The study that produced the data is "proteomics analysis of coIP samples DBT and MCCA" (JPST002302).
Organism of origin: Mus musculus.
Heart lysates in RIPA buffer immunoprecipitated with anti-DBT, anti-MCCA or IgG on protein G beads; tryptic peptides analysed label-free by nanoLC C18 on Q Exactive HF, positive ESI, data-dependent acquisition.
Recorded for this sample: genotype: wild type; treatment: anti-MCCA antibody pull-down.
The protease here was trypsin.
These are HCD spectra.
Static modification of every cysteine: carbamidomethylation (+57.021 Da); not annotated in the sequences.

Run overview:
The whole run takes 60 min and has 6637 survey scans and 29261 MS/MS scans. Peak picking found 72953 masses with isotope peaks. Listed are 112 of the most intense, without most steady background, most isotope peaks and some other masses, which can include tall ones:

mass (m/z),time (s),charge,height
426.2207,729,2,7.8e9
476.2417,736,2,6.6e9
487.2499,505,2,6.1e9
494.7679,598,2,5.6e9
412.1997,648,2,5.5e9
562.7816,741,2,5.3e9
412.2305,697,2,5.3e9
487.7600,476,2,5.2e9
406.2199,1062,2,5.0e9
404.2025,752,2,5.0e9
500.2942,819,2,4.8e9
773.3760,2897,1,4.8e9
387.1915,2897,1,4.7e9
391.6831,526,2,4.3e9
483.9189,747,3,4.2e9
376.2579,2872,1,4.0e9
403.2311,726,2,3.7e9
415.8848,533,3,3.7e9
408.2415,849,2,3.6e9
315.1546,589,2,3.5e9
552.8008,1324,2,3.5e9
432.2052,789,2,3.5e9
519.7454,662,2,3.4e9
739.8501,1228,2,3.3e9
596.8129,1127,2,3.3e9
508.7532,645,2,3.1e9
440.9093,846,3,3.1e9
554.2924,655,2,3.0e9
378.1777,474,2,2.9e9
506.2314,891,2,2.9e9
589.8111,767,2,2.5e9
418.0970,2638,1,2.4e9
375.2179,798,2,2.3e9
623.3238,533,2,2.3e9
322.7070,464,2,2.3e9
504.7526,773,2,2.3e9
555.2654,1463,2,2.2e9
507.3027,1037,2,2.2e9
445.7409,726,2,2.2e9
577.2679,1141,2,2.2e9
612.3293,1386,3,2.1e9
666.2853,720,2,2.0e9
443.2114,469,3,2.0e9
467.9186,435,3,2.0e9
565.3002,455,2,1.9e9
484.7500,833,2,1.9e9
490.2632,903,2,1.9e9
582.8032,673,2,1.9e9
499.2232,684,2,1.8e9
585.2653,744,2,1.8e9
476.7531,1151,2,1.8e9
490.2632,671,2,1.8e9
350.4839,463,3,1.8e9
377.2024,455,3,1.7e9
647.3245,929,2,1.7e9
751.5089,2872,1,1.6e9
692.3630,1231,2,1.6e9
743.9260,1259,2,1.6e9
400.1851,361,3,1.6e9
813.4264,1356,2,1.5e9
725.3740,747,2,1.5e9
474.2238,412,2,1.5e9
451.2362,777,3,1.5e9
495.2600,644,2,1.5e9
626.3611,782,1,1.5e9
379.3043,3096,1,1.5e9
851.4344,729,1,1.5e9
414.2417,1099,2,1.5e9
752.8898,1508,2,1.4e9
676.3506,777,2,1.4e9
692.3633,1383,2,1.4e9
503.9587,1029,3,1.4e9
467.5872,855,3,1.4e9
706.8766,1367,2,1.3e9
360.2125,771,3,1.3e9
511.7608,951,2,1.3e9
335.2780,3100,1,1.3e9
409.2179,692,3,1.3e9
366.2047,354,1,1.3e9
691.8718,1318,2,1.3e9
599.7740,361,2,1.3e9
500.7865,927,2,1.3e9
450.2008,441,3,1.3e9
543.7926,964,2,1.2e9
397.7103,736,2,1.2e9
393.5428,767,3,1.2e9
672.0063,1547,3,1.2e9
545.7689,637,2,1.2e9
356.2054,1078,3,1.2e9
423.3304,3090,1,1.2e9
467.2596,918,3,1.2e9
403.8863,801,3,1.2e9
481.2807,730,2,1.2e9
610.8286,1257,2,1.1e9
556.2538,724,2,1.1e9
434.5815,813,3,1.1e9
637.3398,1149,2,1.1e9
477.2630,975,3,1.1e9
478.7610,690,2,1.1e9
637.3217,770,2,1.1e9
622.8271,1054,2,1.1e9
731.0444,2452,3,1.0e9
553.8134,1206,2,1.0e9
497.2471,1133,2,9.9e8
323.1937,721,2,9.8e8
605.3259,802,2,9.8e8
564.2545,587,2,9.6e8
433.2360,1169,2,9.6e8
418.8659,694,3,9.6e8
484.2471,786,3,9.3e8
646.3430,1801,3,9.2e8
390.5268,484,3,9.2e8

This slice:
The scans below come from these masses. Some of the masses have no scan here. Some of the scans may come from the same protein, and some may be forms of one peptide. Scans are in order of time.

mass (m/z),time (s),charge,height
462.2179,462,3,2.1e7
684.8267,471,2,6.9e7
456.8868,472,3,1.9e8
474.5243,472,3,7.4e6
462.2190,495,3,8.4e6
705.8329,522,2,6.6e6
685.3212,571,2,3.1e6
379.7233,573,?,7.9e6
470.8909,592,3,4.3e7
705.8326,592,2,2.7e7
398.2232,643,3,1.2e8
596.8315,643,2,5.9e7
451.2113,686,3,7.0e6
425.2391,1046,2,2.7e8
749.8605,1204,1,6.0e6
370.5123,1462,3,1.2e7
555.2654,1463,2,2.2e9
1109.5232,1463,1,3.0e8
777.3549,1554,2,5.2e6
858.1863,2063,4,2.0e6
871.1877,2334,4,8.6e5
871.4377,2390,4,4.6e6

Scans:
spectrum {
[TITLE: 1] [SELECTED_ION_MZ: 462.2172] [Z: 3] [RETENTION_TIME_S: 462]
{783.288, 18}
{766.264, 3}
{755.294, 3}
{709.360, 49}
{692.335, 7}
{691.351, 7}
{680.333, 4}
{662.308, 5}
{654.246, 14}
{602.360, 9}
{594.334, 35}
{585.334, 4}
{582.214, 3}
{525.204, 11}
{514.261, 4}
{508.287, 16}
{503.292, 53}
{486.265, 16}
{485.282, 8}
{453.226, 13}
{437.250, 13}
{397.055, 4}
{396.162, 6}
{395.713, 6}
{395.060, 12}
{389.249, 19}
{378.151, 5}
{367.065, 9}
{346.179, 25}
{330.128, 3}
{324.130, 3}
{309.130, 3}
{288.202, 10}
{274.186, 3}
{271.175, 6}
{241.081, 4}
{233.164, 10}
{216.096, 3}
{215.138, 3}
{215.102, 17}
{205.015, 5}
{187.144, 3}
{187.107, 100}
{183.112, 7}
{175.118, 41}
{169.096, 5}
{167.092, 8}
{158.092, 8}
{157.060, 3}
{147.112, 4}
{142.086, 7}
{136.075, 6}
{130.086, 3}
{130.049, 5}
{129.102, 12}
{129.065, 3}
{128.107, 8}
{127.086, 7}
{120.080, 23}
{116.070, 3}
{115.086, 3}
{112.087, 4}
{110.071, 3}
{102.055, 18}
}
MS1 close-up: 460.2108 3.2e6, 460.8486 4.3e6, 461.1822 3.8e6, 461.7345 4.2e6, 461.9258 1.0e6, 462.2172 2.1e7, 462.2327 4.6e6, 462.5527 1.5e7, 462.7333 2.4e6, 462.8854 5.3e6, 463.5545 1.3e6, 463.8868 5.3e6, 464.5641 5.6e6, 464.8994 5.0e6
Peak annotations: 102.055 = imm(E), 110.071 = imm(H), 112.087 = imm(R-NH3), 158.092 = y1-NH3, 175.118 = y1, 271.175 = y2-NH3, 288.202 = y2, 378.151 = b3-H2O, 389.249 = y3, 396.162 = b3, 485.282 = y4-H2O, 486.265 = y4-NH3, 503.292 = y4, 525.204 = b4, 585.334 = y5-NH3, 602.360 = y5, 654.246 = b5, 755.294 = a6, 766.264 = b6-NH3, 783.288 = b6
Proposed sequence: QNH[+15.9949]EEEVNTLR
Certainty: leaning, 70%
Could also be: none
Source protein: Keratin, type I cuticular Ha3-II (Krt33b, Q61897) (or a close relative), a common contaminant, if the peptide is right

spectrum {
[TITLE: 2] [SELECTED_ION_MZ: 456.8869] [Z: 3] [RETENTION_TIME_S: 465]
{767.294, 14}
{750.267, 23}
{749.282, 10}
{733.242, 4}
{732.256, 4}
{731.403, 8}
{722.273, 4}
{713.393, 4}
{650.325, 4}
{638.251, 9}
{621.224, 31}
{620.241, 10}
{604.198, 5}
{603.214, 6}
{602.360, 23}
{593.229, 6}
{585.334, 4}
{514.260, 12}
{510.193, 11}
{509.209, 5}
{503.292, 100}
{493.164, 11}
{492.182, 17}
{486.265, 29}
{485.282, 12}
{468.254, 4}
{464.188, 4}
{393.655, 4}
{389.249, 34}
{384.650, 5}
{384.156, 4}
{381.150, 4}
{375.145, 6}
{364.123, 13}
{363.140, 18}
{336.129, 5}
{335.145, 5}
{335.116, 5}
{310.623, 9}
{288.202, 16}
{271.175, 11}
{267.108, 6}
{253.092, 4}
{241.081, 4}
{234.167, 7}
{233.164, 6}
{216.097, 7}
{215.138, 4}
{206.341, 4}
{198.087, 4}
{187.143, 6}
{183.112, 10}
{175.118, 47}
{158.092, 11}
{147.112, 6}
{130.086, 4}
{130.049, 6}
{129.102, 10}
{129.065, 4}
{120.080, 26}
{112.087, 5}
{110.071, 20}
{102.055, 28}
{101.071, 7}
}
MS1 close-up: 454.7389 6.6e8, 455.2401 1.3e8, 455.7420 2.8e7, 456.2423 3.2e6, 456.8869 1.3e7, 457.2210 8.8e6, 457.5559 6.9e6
Peak annotations: 101.071 = a1, 102.055 = imm(E), 110.071 = imm(H), 112.087 = imm(R-NH3), 158.092 = y1-NH3, 175.118 = y1, 187.143 = internal-TL-CO, 198.087 = internal-NT-H2O, 215.138 = internal-TL, 216.097 = internal-NT, 267.108 = internal-HE, 271.175 = y2-NH3, 288.202 = y2, 310.623 = b5-H2O++, 363.140 = b3-NH3, 375.145 = b6-H2O++, 381.150 = internal-NHE, 389.249 = y3, 485.282 = y4-H2O, 486.265 = y4-NH3, 492.182 = b4-NH3, 503.292 = y4, 509.209 = b4, 510.193 = internal-NHEE, 585.334 = y5-NH3, 602.360 = y5, 620.241 = b5-H2O, 621.224 = b5-NH3, 638.251 = b5, 713.393 = y6-H2O, 731.403 = y6, 749.282 = b6-H2O, 750.267 = b6-NH3, 767.294 = b6
Proposed sequence: QNHEEEVNTLR
Certainty: confident, 99%
Could also be: none
Source protein: Keratin, type I cuticular Ha3-II (Krt33b, Q61897) (or a close relative), a common contaminant

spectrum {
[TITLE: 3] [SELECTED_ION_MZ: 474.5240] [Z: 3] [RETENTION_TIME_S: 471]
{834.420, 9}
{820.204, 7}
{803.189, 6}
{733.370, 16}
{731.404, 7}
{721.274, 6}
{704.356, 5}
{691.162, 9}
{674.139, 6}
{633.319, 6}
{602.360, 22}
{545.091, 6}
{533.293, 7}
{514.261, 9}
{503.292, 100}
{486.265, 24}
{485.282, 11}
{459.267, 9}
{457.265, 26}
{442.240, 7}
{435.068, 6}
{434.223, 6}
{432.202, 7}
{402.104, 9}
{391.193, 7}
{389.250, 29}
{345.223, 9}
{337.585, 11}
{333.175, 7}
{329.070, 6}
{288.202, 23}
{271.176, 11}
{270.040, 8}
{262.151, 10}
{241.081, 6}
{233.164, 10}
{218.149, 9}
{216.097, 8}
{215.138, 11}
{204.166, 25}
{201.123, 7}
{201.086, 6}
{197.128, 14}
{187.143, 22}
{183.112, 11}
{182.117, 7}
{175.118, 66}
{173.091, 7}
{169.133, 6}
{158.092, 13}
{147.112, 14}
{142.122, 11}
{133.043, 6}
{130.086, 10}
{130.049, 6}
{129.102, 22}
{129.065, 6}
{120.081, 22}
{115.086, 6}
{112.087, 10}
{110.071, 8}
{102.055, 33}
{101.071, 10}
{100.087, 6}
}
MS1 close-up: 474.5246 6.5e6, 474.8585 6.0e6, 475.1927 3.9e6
Compared with scan 2, the neutral mass is about 52.91 Da heavier. Recurring here: scan 2's y1, y2, y3, y4, y5 and y6. Shifted by that mass: scan 2's b5 to 691.162, b6 to 820.204.
Peak annotations: 101.071 = a1, 102.055 = imm(E), 110.071 = imm(H), 112.087 = imm(R-NH3), 158.092 = y1-NH3, 175.118 = y1, 187.143 = internal-TL-CO, 197.128 = internal-TL-H2O, 215.138 = internal-TL, 216.097 = internal-NT, 271.176 = y2-NH3, 288.202 = y2, 389.250 = y3, 485.282 = y4-H2O, 486.265 = y4-NH3, 503.292 = y4, 545.091 = b4-NH3, 602.360 = y5, 674.139 = b5-NH3, 691.162 = b5, 731.404 = y6, 820.204 = b6
Proposed sequence: QNHEEEVNTLR, carrying an iron(III) ion in place of three protons (+52.911 Da) at an undetermined site
Certainty: fairly confident, 90%
Could also be: none
Source protein: Keratin, type I cuticular Ha3-II (Krt33b, Q61897) (or a close relative), a common contaminant

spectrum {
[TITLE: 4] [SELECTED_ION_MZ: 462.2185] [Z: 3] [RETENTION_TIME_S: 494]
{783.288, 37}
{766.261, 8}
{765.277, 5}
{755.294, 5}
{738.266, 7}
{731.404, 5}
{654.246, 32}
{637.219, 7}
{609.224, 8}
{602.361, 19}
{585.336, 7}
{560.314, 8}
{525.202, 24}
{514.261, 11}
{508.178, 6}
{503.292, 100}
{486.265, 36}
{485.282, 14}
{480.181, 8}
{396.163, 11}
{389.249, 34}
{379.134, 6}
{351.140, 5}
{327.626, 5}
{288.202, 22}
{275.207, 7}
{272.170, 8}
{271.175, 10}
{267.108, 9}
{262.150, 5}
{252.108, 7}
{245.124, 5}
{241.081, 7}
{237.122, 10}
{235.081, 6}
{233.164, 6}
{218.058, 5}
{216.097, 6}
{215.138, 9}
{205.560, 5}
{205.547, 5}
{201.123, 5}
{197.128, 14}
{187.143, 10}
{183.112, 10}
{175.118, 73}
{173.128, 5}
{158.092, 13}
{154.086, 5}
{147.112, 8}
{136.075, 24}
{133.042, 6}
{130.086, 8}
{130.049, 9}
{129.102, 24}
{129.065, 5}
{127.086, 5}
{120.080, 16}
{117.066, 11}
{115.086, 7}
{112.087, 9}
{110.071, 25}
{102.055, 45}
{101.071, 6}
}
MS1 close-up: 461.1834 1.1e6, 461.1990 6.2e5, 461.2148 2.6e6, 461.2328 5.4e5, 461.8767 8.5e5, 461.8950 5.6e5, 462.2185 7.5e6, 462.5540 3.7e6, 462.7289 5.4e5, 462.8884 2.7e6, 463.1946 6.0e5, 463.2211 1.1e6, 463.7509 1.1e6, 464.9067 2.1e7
Compared with scan 2, the neutral mass is about 15.99 Da heavier. Shared peaks include scan 2's y1, y2, y3, y4, y5 and y6. Moved by the same mass: scan 2's b4 to 525.202, b5 to 654.246, b6 to 783.288.
Peak annotations: 101.071 = a1, 102.055 = imm(E), 110.071 = imm(H), 112.087 = imm(R-NH3), 158.092 = y1-NH3, 175.118 = y1, 187.143 = internal-TL-CO, 197.128 = internal-TL-H2O, 215.138 = internal-TL, 216.097 = internal-NT, 271.175 = y2-NH3, 288.202 = y2, 327.626 = b5++, 379.134 = b3-NH3, 389.249 = y3, 396.163 = b3, 485.282 = y4-H2O, 486.265 = y4-NH3, 503.292 = y4, 508.178 = b4-NH3, 525.202 = b4, 585.336 = y5-NH3, 602.361 = y5, 637.219 = b5-NH3, 654.246 = b5, 731.404 = y6, 755.294 = a6, 765.277 = b6-H2O, 766.261 = b6-NH3, 783.288 = b6
Proposed sequence: QNH[+15.9949]EEEVNTLR
Certainty: leaning, 70%
Could also be: none
Source protein: Keratin, type I cuticular Ha3-II (Krt33b, Q61897) (or a close relative), a common contaminant, if the peptide is right

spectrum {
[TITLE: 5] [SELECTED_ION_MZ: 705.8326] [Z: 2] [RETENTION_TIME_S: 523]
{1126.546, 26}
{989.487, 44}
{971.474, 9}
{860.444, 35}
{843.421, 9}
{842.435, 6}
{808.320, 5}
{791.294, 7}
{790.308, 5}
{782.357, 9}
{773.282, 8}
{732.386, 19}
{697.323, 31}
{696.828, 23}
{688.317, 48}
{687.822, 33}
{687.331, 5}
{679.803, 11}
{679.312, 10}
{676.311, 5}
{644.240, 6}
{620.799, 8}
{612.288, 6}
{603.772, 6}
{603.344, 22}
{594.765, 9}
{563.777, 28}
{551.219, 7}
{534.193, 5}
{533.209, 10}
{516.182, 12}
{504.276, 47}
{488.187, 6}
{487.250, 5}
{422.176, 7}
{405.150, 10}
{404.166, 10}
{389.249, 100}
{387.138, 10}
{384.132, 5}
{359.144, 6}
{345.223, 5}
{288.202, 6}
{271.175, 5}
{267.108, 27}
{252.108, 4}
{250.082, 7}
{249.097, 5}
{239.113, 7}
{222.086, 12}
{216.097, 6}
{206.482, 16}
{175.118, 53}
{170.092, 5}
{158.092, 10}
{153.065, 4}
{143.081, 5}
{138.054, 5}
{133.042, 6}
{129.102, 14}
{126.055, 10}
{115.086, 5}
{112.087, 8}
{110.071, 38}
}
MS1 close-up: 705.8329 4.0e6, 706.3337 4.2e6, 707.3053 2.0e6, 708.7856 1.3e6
Relative to scan 2, this peptide measures about 42.01 Da heavier. Shared peaks include that scan's y1, y2 and y3. Shifted by that mass: that scan's b4 to 551.219.
Peak annotations: 110.071 = imm(H), 112.087 = imm(R-NH3), 143.081 = a1, 158.092 = y1-NH3, 175.118 = y1, 216.097 = internal-NT, 252.108 = internal-NH, 267.108 = b2-H2O, 271.175 = y2-NH3, 288.202 = y2, 389.249 = y3, 404.166 = b3-H2O, 422.176 = b3, 533.209 = b4-H2O, 534.193 = b4-NH3, 551.219 = b4, 563.777 = y9++, 612.288 = y10-NH3++, 620.799 = y10++, 696.828 = parent-H2O++, 697.323 = parent-NH3++, 791.294 = b6-H2O, 842.435 = y7-H2O, 843.421 = y7-NH3, 860.444 = y7, 971.474 = y8-H2O, 989.487 = y8, 1126.546 = y9
Proposed sequence: [+42.0106]-QNHEEEVNTLR
Certainty: leaning, 75%
Could also be: none
Source protein: Keratin, type I cuticular Ha3-II (Krt33b, Q61897) (or a close relative), a common contaminant, if the peptide is right

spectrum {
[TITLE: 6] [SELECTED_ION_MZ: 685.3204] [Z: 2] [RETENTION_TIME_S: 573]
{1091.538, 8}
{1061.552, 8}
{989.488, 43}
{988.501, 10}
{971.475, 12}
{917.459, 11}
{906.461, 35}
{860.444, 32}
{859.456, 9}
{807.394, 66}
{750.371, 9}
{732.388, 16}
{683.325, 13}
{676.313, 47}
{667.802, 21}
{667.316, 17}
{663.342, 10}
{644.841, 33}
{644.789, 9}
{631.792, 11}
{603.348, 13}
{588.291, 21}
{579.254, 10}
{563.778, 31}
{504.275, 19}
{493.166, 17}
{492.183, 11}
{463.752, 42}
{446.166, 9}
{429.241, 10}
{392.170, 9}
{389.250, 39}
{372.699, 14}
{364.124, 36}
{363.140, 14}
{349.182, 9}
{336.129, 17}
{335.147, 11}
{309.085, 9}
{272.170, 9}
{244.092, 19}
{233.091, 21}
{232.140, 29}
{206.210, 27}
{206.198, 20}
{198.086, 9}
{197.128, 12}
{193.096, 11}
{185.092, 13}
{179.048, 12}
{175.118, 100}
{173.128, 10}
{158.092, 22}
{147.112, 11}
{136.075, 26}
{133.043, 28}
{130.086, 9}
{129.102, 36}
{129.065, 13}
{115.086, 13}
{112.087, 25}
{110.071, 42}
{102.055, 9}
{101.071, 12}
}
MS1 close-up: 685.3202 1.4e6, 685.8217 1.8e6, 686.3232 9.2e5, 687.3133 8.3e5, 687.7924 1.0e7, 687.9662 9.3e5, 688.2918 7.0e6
Peak annotations: 101.071 = a1, 102.055 = imm(E), 110.071 = imm(H), 112.087 = imm(R-NH3), 158.092 = y1-NH3, 175.118 = y1, 244.092 = b2, 363.140 = b3-H2O, 364.124 = b3-NH3, 389.250 = y3, 492.183 = b4-H2O, 493.166 = b4-NH3, 563.778 = y9++, 676.313 = parent-H2O++, 860.444 = y7, 971.475 = y8-H2O, 989.488 = y8
Proposed sequence: QN[+0.9840]HEEEVNTLR
Certainty: fairly confident, 95%
Could also be: none
Source protein: Keratin, type I cuticular Ha3-II (Krt33b, Q61897) (or a close relative), a common contaminant

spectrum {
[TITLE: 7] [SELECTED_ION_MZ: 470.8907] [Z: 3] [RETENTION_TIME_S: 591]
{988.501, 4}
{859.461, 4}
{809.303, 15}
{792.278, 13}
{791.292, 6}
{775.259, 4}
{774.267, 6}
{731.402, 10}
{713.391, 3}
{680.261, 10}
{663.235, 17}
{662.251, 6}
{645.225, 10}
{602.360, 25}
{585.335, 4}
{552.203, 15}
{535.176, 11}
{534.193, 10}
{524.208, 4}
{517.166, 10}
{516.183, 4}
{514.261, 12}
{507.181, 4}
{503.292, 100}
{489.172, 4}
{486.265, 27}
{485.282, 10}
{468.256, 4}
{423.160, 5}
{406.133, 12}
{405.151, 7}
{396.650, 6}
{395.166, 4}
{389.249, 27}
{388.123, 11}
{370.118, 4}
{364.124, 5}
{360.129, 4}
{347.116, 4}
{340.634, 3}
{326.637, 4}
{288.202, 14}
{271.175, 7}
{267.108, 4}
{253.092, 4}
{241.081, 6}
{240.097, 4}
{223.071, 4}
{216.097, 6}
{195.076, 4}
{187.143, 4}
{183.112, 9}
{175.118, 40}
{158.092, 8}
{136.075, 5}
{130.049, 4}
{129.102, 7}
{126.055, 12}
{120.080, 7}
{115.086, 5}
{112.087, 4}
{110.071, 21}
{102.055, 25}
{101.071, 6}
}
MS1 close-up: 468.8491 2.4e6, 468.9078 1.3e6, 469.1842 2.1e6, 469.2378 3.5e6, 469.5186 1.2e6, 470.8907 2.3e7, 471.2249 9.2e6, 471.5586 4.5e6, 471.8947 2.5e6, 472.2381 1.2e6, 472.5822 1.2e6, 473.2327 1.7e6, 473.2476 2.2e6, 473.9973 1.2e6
Relative to scan 2, the neutral mass is about 42.01 Da heavier. Shared peaks include scan 2's y1, y2, y3, y4, y5 and y6. Moved by the same mass: scan 2's b5 to 680.261, b6 to 809.303.
Peak annotations: 101.071 = imm(Q), 102.055 = imm(E), 110.071 = imm(H), 112.087 = imm(R-NH3), 158.092 = y1-NH3, 175.118 = y1, 216.097 = internal-NT, 267.108 = b2-H2O, 271.175 = y2-NH3, 288.202 = y2, 340.634 = b5++, 389.249 = y3, 405.151 = b6++, 485.282 = y4-H2O, 486.265 = y4-NH3, 503.292 = y4, 534.193 = b4-NH3, 585.335 = y5-NH3, 602.360 = y5, 662.251 = b5-H2O, 663.235 = b5-NH3, 680.261 = b5, 713.391 = y6-H2O, 731.402 = y6, 791.292 = b6-H2O, 792.278 = b6-NH3, 809.303 = b6
Proposed sequence: [+42.0106]-QNHEEEVNTLR
Certainty: fairly confident, 90%
Could also be: none
Source protein: Keratin, type I cuticular Ha3-II (Krt33b, Q61897) (or a close relative), a common contaminant

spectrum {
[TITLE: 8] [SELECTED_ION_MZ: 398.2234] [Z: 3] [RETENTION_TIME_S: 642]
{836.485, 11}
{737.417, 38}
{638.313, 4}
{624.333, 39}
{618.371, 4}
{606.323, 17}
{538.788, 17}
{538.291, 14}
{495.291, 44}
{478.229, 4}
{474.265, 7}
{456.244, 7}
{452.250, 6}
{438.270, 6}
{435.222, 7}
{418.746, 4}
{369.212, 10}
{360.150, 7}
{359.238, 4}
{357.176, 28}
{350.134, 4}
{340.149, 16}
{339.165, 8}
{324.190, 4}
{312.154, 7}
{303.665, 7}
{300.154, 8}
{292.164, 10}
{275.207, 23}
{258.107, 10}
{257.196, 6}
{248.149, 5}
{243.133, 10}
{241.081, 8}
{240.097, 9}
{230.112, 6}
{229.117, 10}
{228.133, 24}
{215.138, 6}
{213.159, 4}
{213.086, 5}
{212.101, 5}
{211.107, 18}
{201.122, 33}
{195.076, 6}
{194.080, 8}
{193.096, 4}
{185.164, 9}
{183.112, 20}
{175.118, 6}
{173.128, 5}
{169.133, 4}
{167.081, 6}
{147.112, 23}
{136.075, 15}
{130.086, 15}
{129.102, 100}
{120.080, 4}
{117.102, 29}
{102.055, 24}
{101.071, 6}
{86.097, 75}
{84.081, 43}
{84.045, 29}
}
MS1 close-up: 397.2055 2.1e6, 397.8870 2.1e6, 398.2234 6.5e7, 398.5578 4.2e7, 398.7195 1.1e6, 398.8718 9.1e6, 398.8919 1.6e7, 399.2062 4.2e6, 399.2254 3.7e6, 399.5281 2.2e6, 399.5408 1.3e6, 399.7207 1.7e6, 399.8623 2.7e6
Peak annotations: 84.045 = imm(E-H2O), 84.081 = imm(K-NH3), 86.097 = imm(L/I), 101.071 = imm(Q), 102.055 = imm(E), 129.102 = y1-H2O, 130.086 = y1-NH3, 136.075 = imm(Y), 147.112 = y1, 185.164 = internal-VL-CO, 201.122 = internal-EV-CO, 211.107 = b2-NH3, 213.159 = internal-VL, 215.138 = internal-LE-CO, 228.133 = b2, 229.117 = internal-EV, 230.112 = internal-QE-CO, 240.097 = internal-QE-H2O, 243.133 = internal-LE, 248.149 = y4++, 257.196 = y2-H2O, 258.107 = internal-QE, 275.207 = y2, 292.164 = internal-YK, 300.154 = internal-LEG, 303.665 = y5-H2O++, 339.165 = b3-H2O, 340.149 = b3-NH3, 350.134 = internal-EGY, 357.176 = b3, 369.212 = y6++, 418.746 = y7++, 438.270 = y3, 456.244 = b4, 474.265 = y8-H2O++, 478.229 = internal-EGYK, 495.291 = y4, 538.291 = y9-H2O++, 538.788 = y9-NH3++, 606.323 = y5-H2O, 624.333 = y5, 737.417 = y6, 836.485 = y7
Proposed sequence: VQEVLEGYKK
Certainty: confident, 99%
Could also be: none

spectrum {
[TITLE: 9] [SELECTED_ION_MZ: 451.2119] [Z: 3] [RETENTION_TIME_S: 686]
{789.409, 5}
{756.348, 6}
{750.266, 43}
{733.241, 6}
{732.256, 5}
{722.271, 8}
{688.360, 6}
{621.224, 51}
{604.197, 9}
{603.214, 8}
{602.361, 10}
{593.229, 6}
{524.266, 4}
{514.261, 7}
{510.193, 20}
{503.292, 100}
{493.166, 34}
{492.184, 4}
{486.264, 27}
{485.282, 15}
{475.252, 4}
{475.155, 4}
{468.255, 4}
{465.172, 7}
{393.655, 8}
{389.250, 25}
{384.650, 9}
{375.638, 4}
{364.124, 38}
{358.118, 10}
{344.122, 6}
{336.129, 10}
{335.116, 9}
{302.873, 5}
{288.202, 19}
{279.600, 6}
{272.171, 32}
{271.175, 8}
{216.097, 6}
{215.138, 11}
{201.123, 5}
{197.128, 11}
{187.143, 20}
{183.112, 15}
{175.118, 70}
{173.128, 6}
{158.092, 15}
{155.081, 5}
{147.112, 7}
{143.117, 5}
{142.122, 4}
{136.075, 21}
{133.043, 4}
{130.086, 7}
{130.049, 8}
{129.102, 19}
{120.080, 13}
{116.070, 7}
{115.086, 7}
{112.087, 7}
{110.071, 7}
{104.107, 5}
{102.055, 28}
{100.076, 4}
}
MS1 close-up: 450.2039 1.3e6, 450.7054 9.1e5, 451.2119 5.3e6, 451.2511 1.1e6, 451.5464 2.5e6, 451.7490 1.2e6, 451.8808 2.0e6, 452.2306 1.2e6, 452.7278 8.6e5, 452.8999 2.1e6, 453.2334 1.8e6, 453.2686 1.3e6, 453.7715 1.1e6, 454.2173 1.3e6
Against scan 2, this peptide measures about 17.02 Da lighter. The peaks in common include that scan's y1, y2, y3, y4 and y5. Shifted by that mass: scan 2's b4 to 492.184, b5 to 621.224, b6 to 750.266.
Peak annotations: 102.055 = imm(E), 110.071 = imm(H), 112.087 = imm(R-NH3), 158.092 = y1-NH3, 175.118 = y1, 187.143 = internal-TL-CO, 197.128 = internal-TL-H2O, 215.138 = internal-TL, 216.097 = internal-NT, 271.175 = y2-NH3, 288.202 = y2, 364.124 = internal-N[-17.0265]HE, 375.638 = b6++, 389.250 = y3, 475.155 = b4-NH3, 485.282 = y4-H2O, 486.264 = y4-NH3, 492.184 = b4, 493.166 = internal-N[-17.0265]HEE, 503.292 = y4, 593.229 = a5, 602.361 = y5, 603.214 = b5-H2O, 604.197 = b5-NH3, 621.224 = b5, 722.271 = a6, 732.256 = b6-H2O, 733.241 = b6-NH3, 750.266 = b6
Proposed sequence: QN[-17.0265]HEEEVNTLR
Certainty: leaning, 65%
Could also be: Q[-17.0265]NHEEEVNTLR [doubtful, 10%]
The fragments leave the site open.
Source protein: Keratin, type I cuticular Ha3-II (Krt33b, Q61897) (or a close relative), a common contaminant, if the peptide is right

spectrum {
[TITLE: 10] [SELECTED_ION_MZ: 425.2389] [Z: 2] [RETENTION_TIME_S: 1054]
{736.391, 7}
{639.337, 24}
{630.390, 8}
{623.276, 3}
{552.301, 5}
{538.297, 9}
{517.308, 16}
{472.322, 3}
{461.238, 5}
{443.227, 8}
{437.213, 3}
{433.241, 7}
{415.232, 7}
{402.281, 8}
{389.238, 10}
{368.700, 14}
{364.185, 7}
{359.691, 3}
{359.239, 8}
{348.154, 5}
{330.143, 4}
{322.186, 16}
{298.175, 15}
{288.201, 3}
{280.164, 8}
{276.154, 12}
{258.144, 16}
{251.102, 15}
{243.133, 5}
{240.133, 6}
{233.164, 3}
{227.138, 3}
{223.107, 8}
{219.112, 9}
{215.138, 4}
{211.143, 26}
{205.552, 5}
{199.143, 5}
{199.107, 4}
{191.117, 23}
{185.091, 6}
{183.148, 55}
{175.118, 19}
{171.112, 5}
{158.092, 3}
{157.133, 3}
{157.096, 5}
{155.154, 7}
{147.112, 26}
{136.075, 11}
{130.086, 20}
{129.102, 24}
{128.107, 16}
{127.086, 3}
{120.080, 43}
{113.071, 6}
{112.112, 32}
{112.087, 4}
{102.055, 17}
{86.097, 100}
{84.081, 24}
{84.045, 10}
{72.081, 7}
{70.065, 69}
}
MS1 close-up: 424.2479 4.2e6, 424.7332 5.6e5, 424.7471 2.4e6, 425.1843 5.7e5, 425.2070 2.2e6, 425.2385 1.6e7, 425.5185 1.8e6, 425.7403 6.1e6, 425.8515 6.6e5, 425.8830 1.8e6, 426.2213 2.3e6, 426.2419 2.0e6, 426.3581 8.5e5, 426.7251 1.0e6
Peak annotations: -
Proposed sequence: none found

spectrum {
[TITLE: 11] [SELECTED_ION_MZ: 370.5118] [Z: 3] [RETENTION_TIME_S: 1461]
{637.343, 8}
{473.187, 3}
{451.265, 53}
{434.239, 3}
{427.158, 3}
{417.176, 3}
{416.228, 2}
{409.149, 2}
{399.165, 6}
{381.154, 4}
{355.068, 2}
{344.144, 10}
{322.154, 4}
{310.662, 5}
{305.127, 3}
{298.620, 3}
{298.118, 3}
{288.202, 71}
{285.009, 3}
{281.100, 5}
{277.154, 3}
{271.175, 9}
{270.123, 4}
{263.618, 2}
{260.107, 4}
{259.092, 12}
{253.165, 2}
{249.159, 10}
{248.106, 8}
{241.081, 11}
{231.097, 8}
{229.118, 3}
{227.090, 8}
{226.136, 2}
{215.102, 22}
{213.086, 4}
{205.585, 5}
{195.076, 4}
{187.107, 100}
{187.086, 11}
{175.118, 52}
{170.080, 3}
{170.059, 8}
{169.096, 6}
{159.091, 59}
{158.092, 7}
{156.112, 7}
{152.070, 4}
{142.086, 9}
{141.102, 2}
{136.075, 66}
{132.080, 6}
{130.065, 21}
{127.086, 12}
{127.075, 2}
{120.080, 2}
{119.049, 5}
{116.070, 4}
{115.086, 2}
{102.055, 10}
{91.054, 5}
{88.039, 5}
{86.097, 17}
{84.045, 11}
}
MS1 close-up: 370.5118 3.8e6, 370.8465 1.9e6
Peak annotations: 84.045 = imm(E-H2O), 86.097 = imm(L/I), 88.039 = a1, 102.055 = imm(E), 136.075 = imm(Y), 158.092 = y1-NH3, 159.091 = imm(W), 175.118 = y1, 187.107 = a2, 215.102 = b2, 226.136 = y3++, 229.118 = internal-VE, 231.097 = internal-EE-CO, 241.081 = internal-EE-H2O, 249.159 = internal-YI-CO, 259.092 = internal-EE, 271.175 = y2-NH3, 277.154 = internal-YI, 288.202 = y2, 310.662 = y4-NH3++, 344.144 = b3, 434.239 = y3-NH3, 451.265 = y3, 473.187 = b4, 637.343 = y4
Proposed sequence: DVEEWYIR
Certainty: confident, 99%
Could also be: none

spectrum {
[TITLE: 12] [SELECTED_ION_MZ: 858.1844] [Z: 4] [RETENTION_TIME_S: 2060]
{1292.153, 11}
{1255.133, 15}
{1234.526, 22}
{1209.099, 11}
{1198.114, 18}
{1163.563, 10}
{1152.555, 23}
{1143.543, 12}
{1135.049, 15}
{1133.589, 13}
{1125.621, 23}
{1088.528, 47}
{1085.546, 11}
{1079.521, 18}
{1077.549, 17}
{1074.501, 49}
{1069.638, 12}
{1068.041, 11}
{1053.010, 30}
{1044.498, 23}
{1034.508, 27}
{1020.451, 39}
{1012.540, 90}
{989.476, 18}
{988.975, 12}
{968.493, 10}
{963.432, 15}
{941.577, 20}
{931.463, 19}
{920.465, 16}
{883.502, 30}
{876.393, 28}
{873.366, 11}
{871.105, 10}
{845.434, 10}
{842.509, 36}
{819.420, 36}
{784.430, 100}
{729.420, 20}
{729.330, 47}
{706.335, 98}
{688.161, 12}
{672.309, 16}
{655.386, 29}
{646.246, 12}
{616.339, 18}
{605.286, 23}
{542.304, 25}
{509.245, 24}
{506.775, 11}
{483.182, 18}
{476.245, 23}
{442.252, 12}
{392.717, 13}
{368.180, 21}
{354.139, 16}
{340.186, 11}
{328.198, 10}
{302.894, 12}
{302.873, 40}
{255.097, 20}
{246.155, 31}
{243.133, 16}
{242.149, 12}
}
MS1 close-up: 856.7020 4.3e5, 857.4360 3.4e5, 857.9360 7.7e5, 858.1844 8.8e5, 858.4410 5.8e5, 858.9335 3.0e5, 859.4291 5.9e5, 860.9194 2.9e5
Peak annotations: -
Proposed sequence: no peptide assigned

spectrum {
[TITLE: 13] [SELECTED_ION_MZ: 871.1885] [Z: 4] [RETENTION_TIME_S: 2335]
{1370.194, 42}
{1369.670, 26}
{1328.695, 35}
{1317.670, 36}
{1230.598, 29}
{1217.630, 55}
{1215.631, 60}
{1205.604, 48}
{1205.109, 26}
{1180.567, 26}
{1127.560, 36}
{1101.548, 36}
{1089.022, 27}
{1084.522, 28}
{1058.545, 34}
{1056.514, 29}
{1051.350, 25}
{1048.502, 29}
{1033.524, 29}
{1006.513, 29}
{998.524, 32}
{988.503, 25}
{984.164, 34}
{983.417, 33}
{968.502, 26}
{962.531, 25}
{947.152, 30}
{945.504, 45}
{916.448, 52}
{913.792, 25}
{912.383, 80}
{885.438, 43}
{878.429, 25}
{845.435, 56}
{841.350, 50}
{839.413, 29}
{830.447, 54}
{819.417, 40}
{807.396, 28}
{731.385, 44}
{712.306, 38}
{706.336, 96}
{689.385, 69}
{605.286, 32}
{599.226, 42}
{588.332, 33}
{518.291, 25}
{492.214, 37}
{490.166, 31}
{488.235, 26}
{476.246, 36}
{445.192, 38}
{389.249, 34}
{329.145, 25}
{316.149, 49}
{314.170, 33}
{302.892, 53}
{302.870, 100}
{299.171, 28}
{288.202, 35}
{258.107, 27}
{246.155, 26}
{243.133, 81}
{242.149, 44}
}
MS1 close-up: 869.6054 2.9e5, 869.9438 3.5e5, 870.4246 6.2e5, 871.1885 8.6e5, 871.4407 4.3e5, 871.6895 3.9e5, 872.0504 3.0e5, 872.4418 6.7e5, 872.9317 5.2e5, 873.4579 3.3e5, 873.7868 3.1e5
Peak annotations: 288.202 = y2, 316.149 = b3, 389.249 = y3, 445.192 = b4, 885.438 = y14++, 998.524 = y16++, 1205.109 = y19++, 1205.604 = y19++ M+1
Proposed sequence: SDLEAQVESLRQELLCLKQNHEEEVNTLR via the M+1 peak
Certainty: leaning, 70%
Could also be: SDLEAQVESLRQ[+0.9840]ELLCLKQNHEEEVNTLR [doubtful, 10%]
The 1 Da shift has two readings: isotope or deamidation.
Source protein: Keratin, type I cuticular Ha3-II (Krt33b, Q61897) (or a close relative), a common contaminant, if the peptide is right

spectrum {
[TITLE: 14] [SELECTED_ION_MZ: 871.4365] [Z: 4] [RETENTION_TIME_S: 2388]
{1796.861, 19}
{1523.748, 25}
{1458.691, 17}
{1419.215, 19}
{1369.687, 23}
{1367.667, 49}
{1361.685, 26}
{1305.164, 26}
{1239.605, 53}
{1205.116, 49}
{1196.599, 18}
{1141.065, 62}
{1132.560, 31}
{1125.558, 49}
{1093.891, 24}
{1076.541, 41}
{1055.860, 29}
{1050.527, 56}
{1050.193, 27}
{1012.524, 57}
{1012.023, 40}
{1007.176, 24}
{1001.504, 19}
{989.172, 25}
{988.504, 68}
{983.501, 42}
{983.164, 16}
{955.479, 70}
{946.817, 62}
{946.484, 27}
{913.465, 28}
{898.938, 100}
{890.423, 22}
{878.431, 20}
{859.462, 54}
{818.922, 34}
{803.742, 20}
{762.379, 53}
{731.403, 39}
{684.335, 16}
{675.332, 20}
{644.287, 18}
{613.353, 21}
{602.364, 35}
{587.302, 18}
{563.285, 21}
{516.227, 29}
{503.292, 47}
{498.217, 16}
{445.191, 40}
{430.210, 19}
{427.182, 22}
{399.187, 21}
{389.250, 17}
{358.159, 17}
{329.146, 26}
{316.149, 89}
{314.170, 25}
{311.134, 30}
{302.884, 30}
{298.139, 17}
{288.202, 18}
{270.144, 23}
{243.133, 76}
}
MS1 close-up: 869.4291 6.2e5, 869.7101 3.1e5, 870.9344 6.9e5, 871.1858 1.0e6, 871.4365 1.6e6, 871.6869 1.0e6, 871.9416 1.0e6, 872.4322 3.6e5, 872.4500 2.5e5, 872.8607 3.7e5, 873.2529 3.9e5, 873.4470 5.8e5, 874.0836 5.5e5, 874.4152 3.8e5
Peak annotations: 288.202 = y2, 298.139 = b3-H2O, 311.134 = internal-EAQ-H2O, 314.170 = internal-LEA, 316.149 = b3, 329.146 = internal-EAQ, 358.159 = internal-DLE, 389.250 = y3, 427.182 = b4-H2O, 445.191 = b4, 498.217 = b5-H2O, 503.292 = y4, 516.227 = b5, 602.364 = y5, 644.287 = b6, 731.403 = y6, 803.742 = y19+++, 913.465 = y22+++, 946.484 = y23+++, 946.817 = y23+++ M+1, 989.172 = y24+++, 1055.860 = y26+++, 1196.599 = y19-NH3++, 1205.116 = y19++, 1305.164 = y21++, 1369.687 = y22++, 1419.215 = y23++
Proposed sequence: SDLEAQVESLRQELLCLKQNHEEEVNTLR via the M+2 peak
Certainty: leaning, 80%
Could also be: none
Source protein: Keratin, type I cuticular Ha3-II (Krt33b, Q61897) (or a close relative), a common contaminant, if the peptide is right

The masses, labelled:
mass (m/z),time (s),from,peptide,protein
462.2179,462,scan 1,QNH[+15.9949]EEEVNTLR (uncertain),"Krt33b (or a close relative), a contaminant, if the peptide is right"
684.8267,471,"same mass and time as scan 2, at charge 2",QNHEEEVNTLR,"Krt33b (or a close relative), a contaminant"
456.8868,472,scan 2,QNHEEEVNTLR,"Krt33b (or a close relative), a contaminant"
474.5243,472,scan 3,QNHEEEVNTLR with an iron(III) ion in place of three protons (+52.911 Da) (unlocalised),"Krt33b (or a close relative), a contaminant"
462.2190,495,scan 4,QNH[+15.9949]EEEVNTLR (uncertain),"Krt33b (or a close relative), a contaminant, if the peptide is right"
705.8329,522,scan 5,[+42.0106]-QNHEEEVNTLR (uncertain),"Krt33b (or a close relative), a contaminant, if the peptide is right"
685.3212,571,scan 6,QN[+0.9840]HEEEVNTLR,"Krt33b (or a close relative), a contaminant"
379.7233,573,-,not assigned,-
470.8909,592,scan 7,[+42.0106]-QNHEEEVNTLR,"Krt33b (or a close relative), a contaminant"
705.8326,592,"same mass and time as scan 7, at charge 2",[+42.0106]-QNHEEEVNTLR,"Krt33b (or a close relative), a contaminant"
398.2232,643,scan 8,VQEVLEGYKK,-
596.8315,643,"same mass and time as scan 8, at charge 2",VQEVLEGYKK,-
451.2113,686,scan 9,QN[-17.0265]HEEEVNTLR (uncertain),"Krt33b (or a close relative), a contaminant, if the peptide is right"
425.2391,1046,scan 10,not assigned,-
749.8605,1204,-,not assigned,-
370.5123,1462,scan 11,DVEEWYIR,-
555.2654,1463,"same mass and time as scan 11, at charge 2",DVEEWYIR,-
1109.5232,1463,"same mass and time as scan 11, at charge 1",DVEEWYIR,-
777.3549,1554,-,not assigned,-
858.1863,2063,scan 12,not assigned,-
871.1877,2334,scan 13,SDLEAQVESLRQELLCLKQNHEEEVNTLR via the M+1 peak (uncertain),"Krt33b (or a close relative), a contaminant, if the peptide is right"
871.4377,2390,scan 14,SDLEAQVESLRQELLCLKQNHEEEVNTLR via the M+2 peak (uncertain),"Krt33b (or a close relative), a contaminant, if the peptide is right"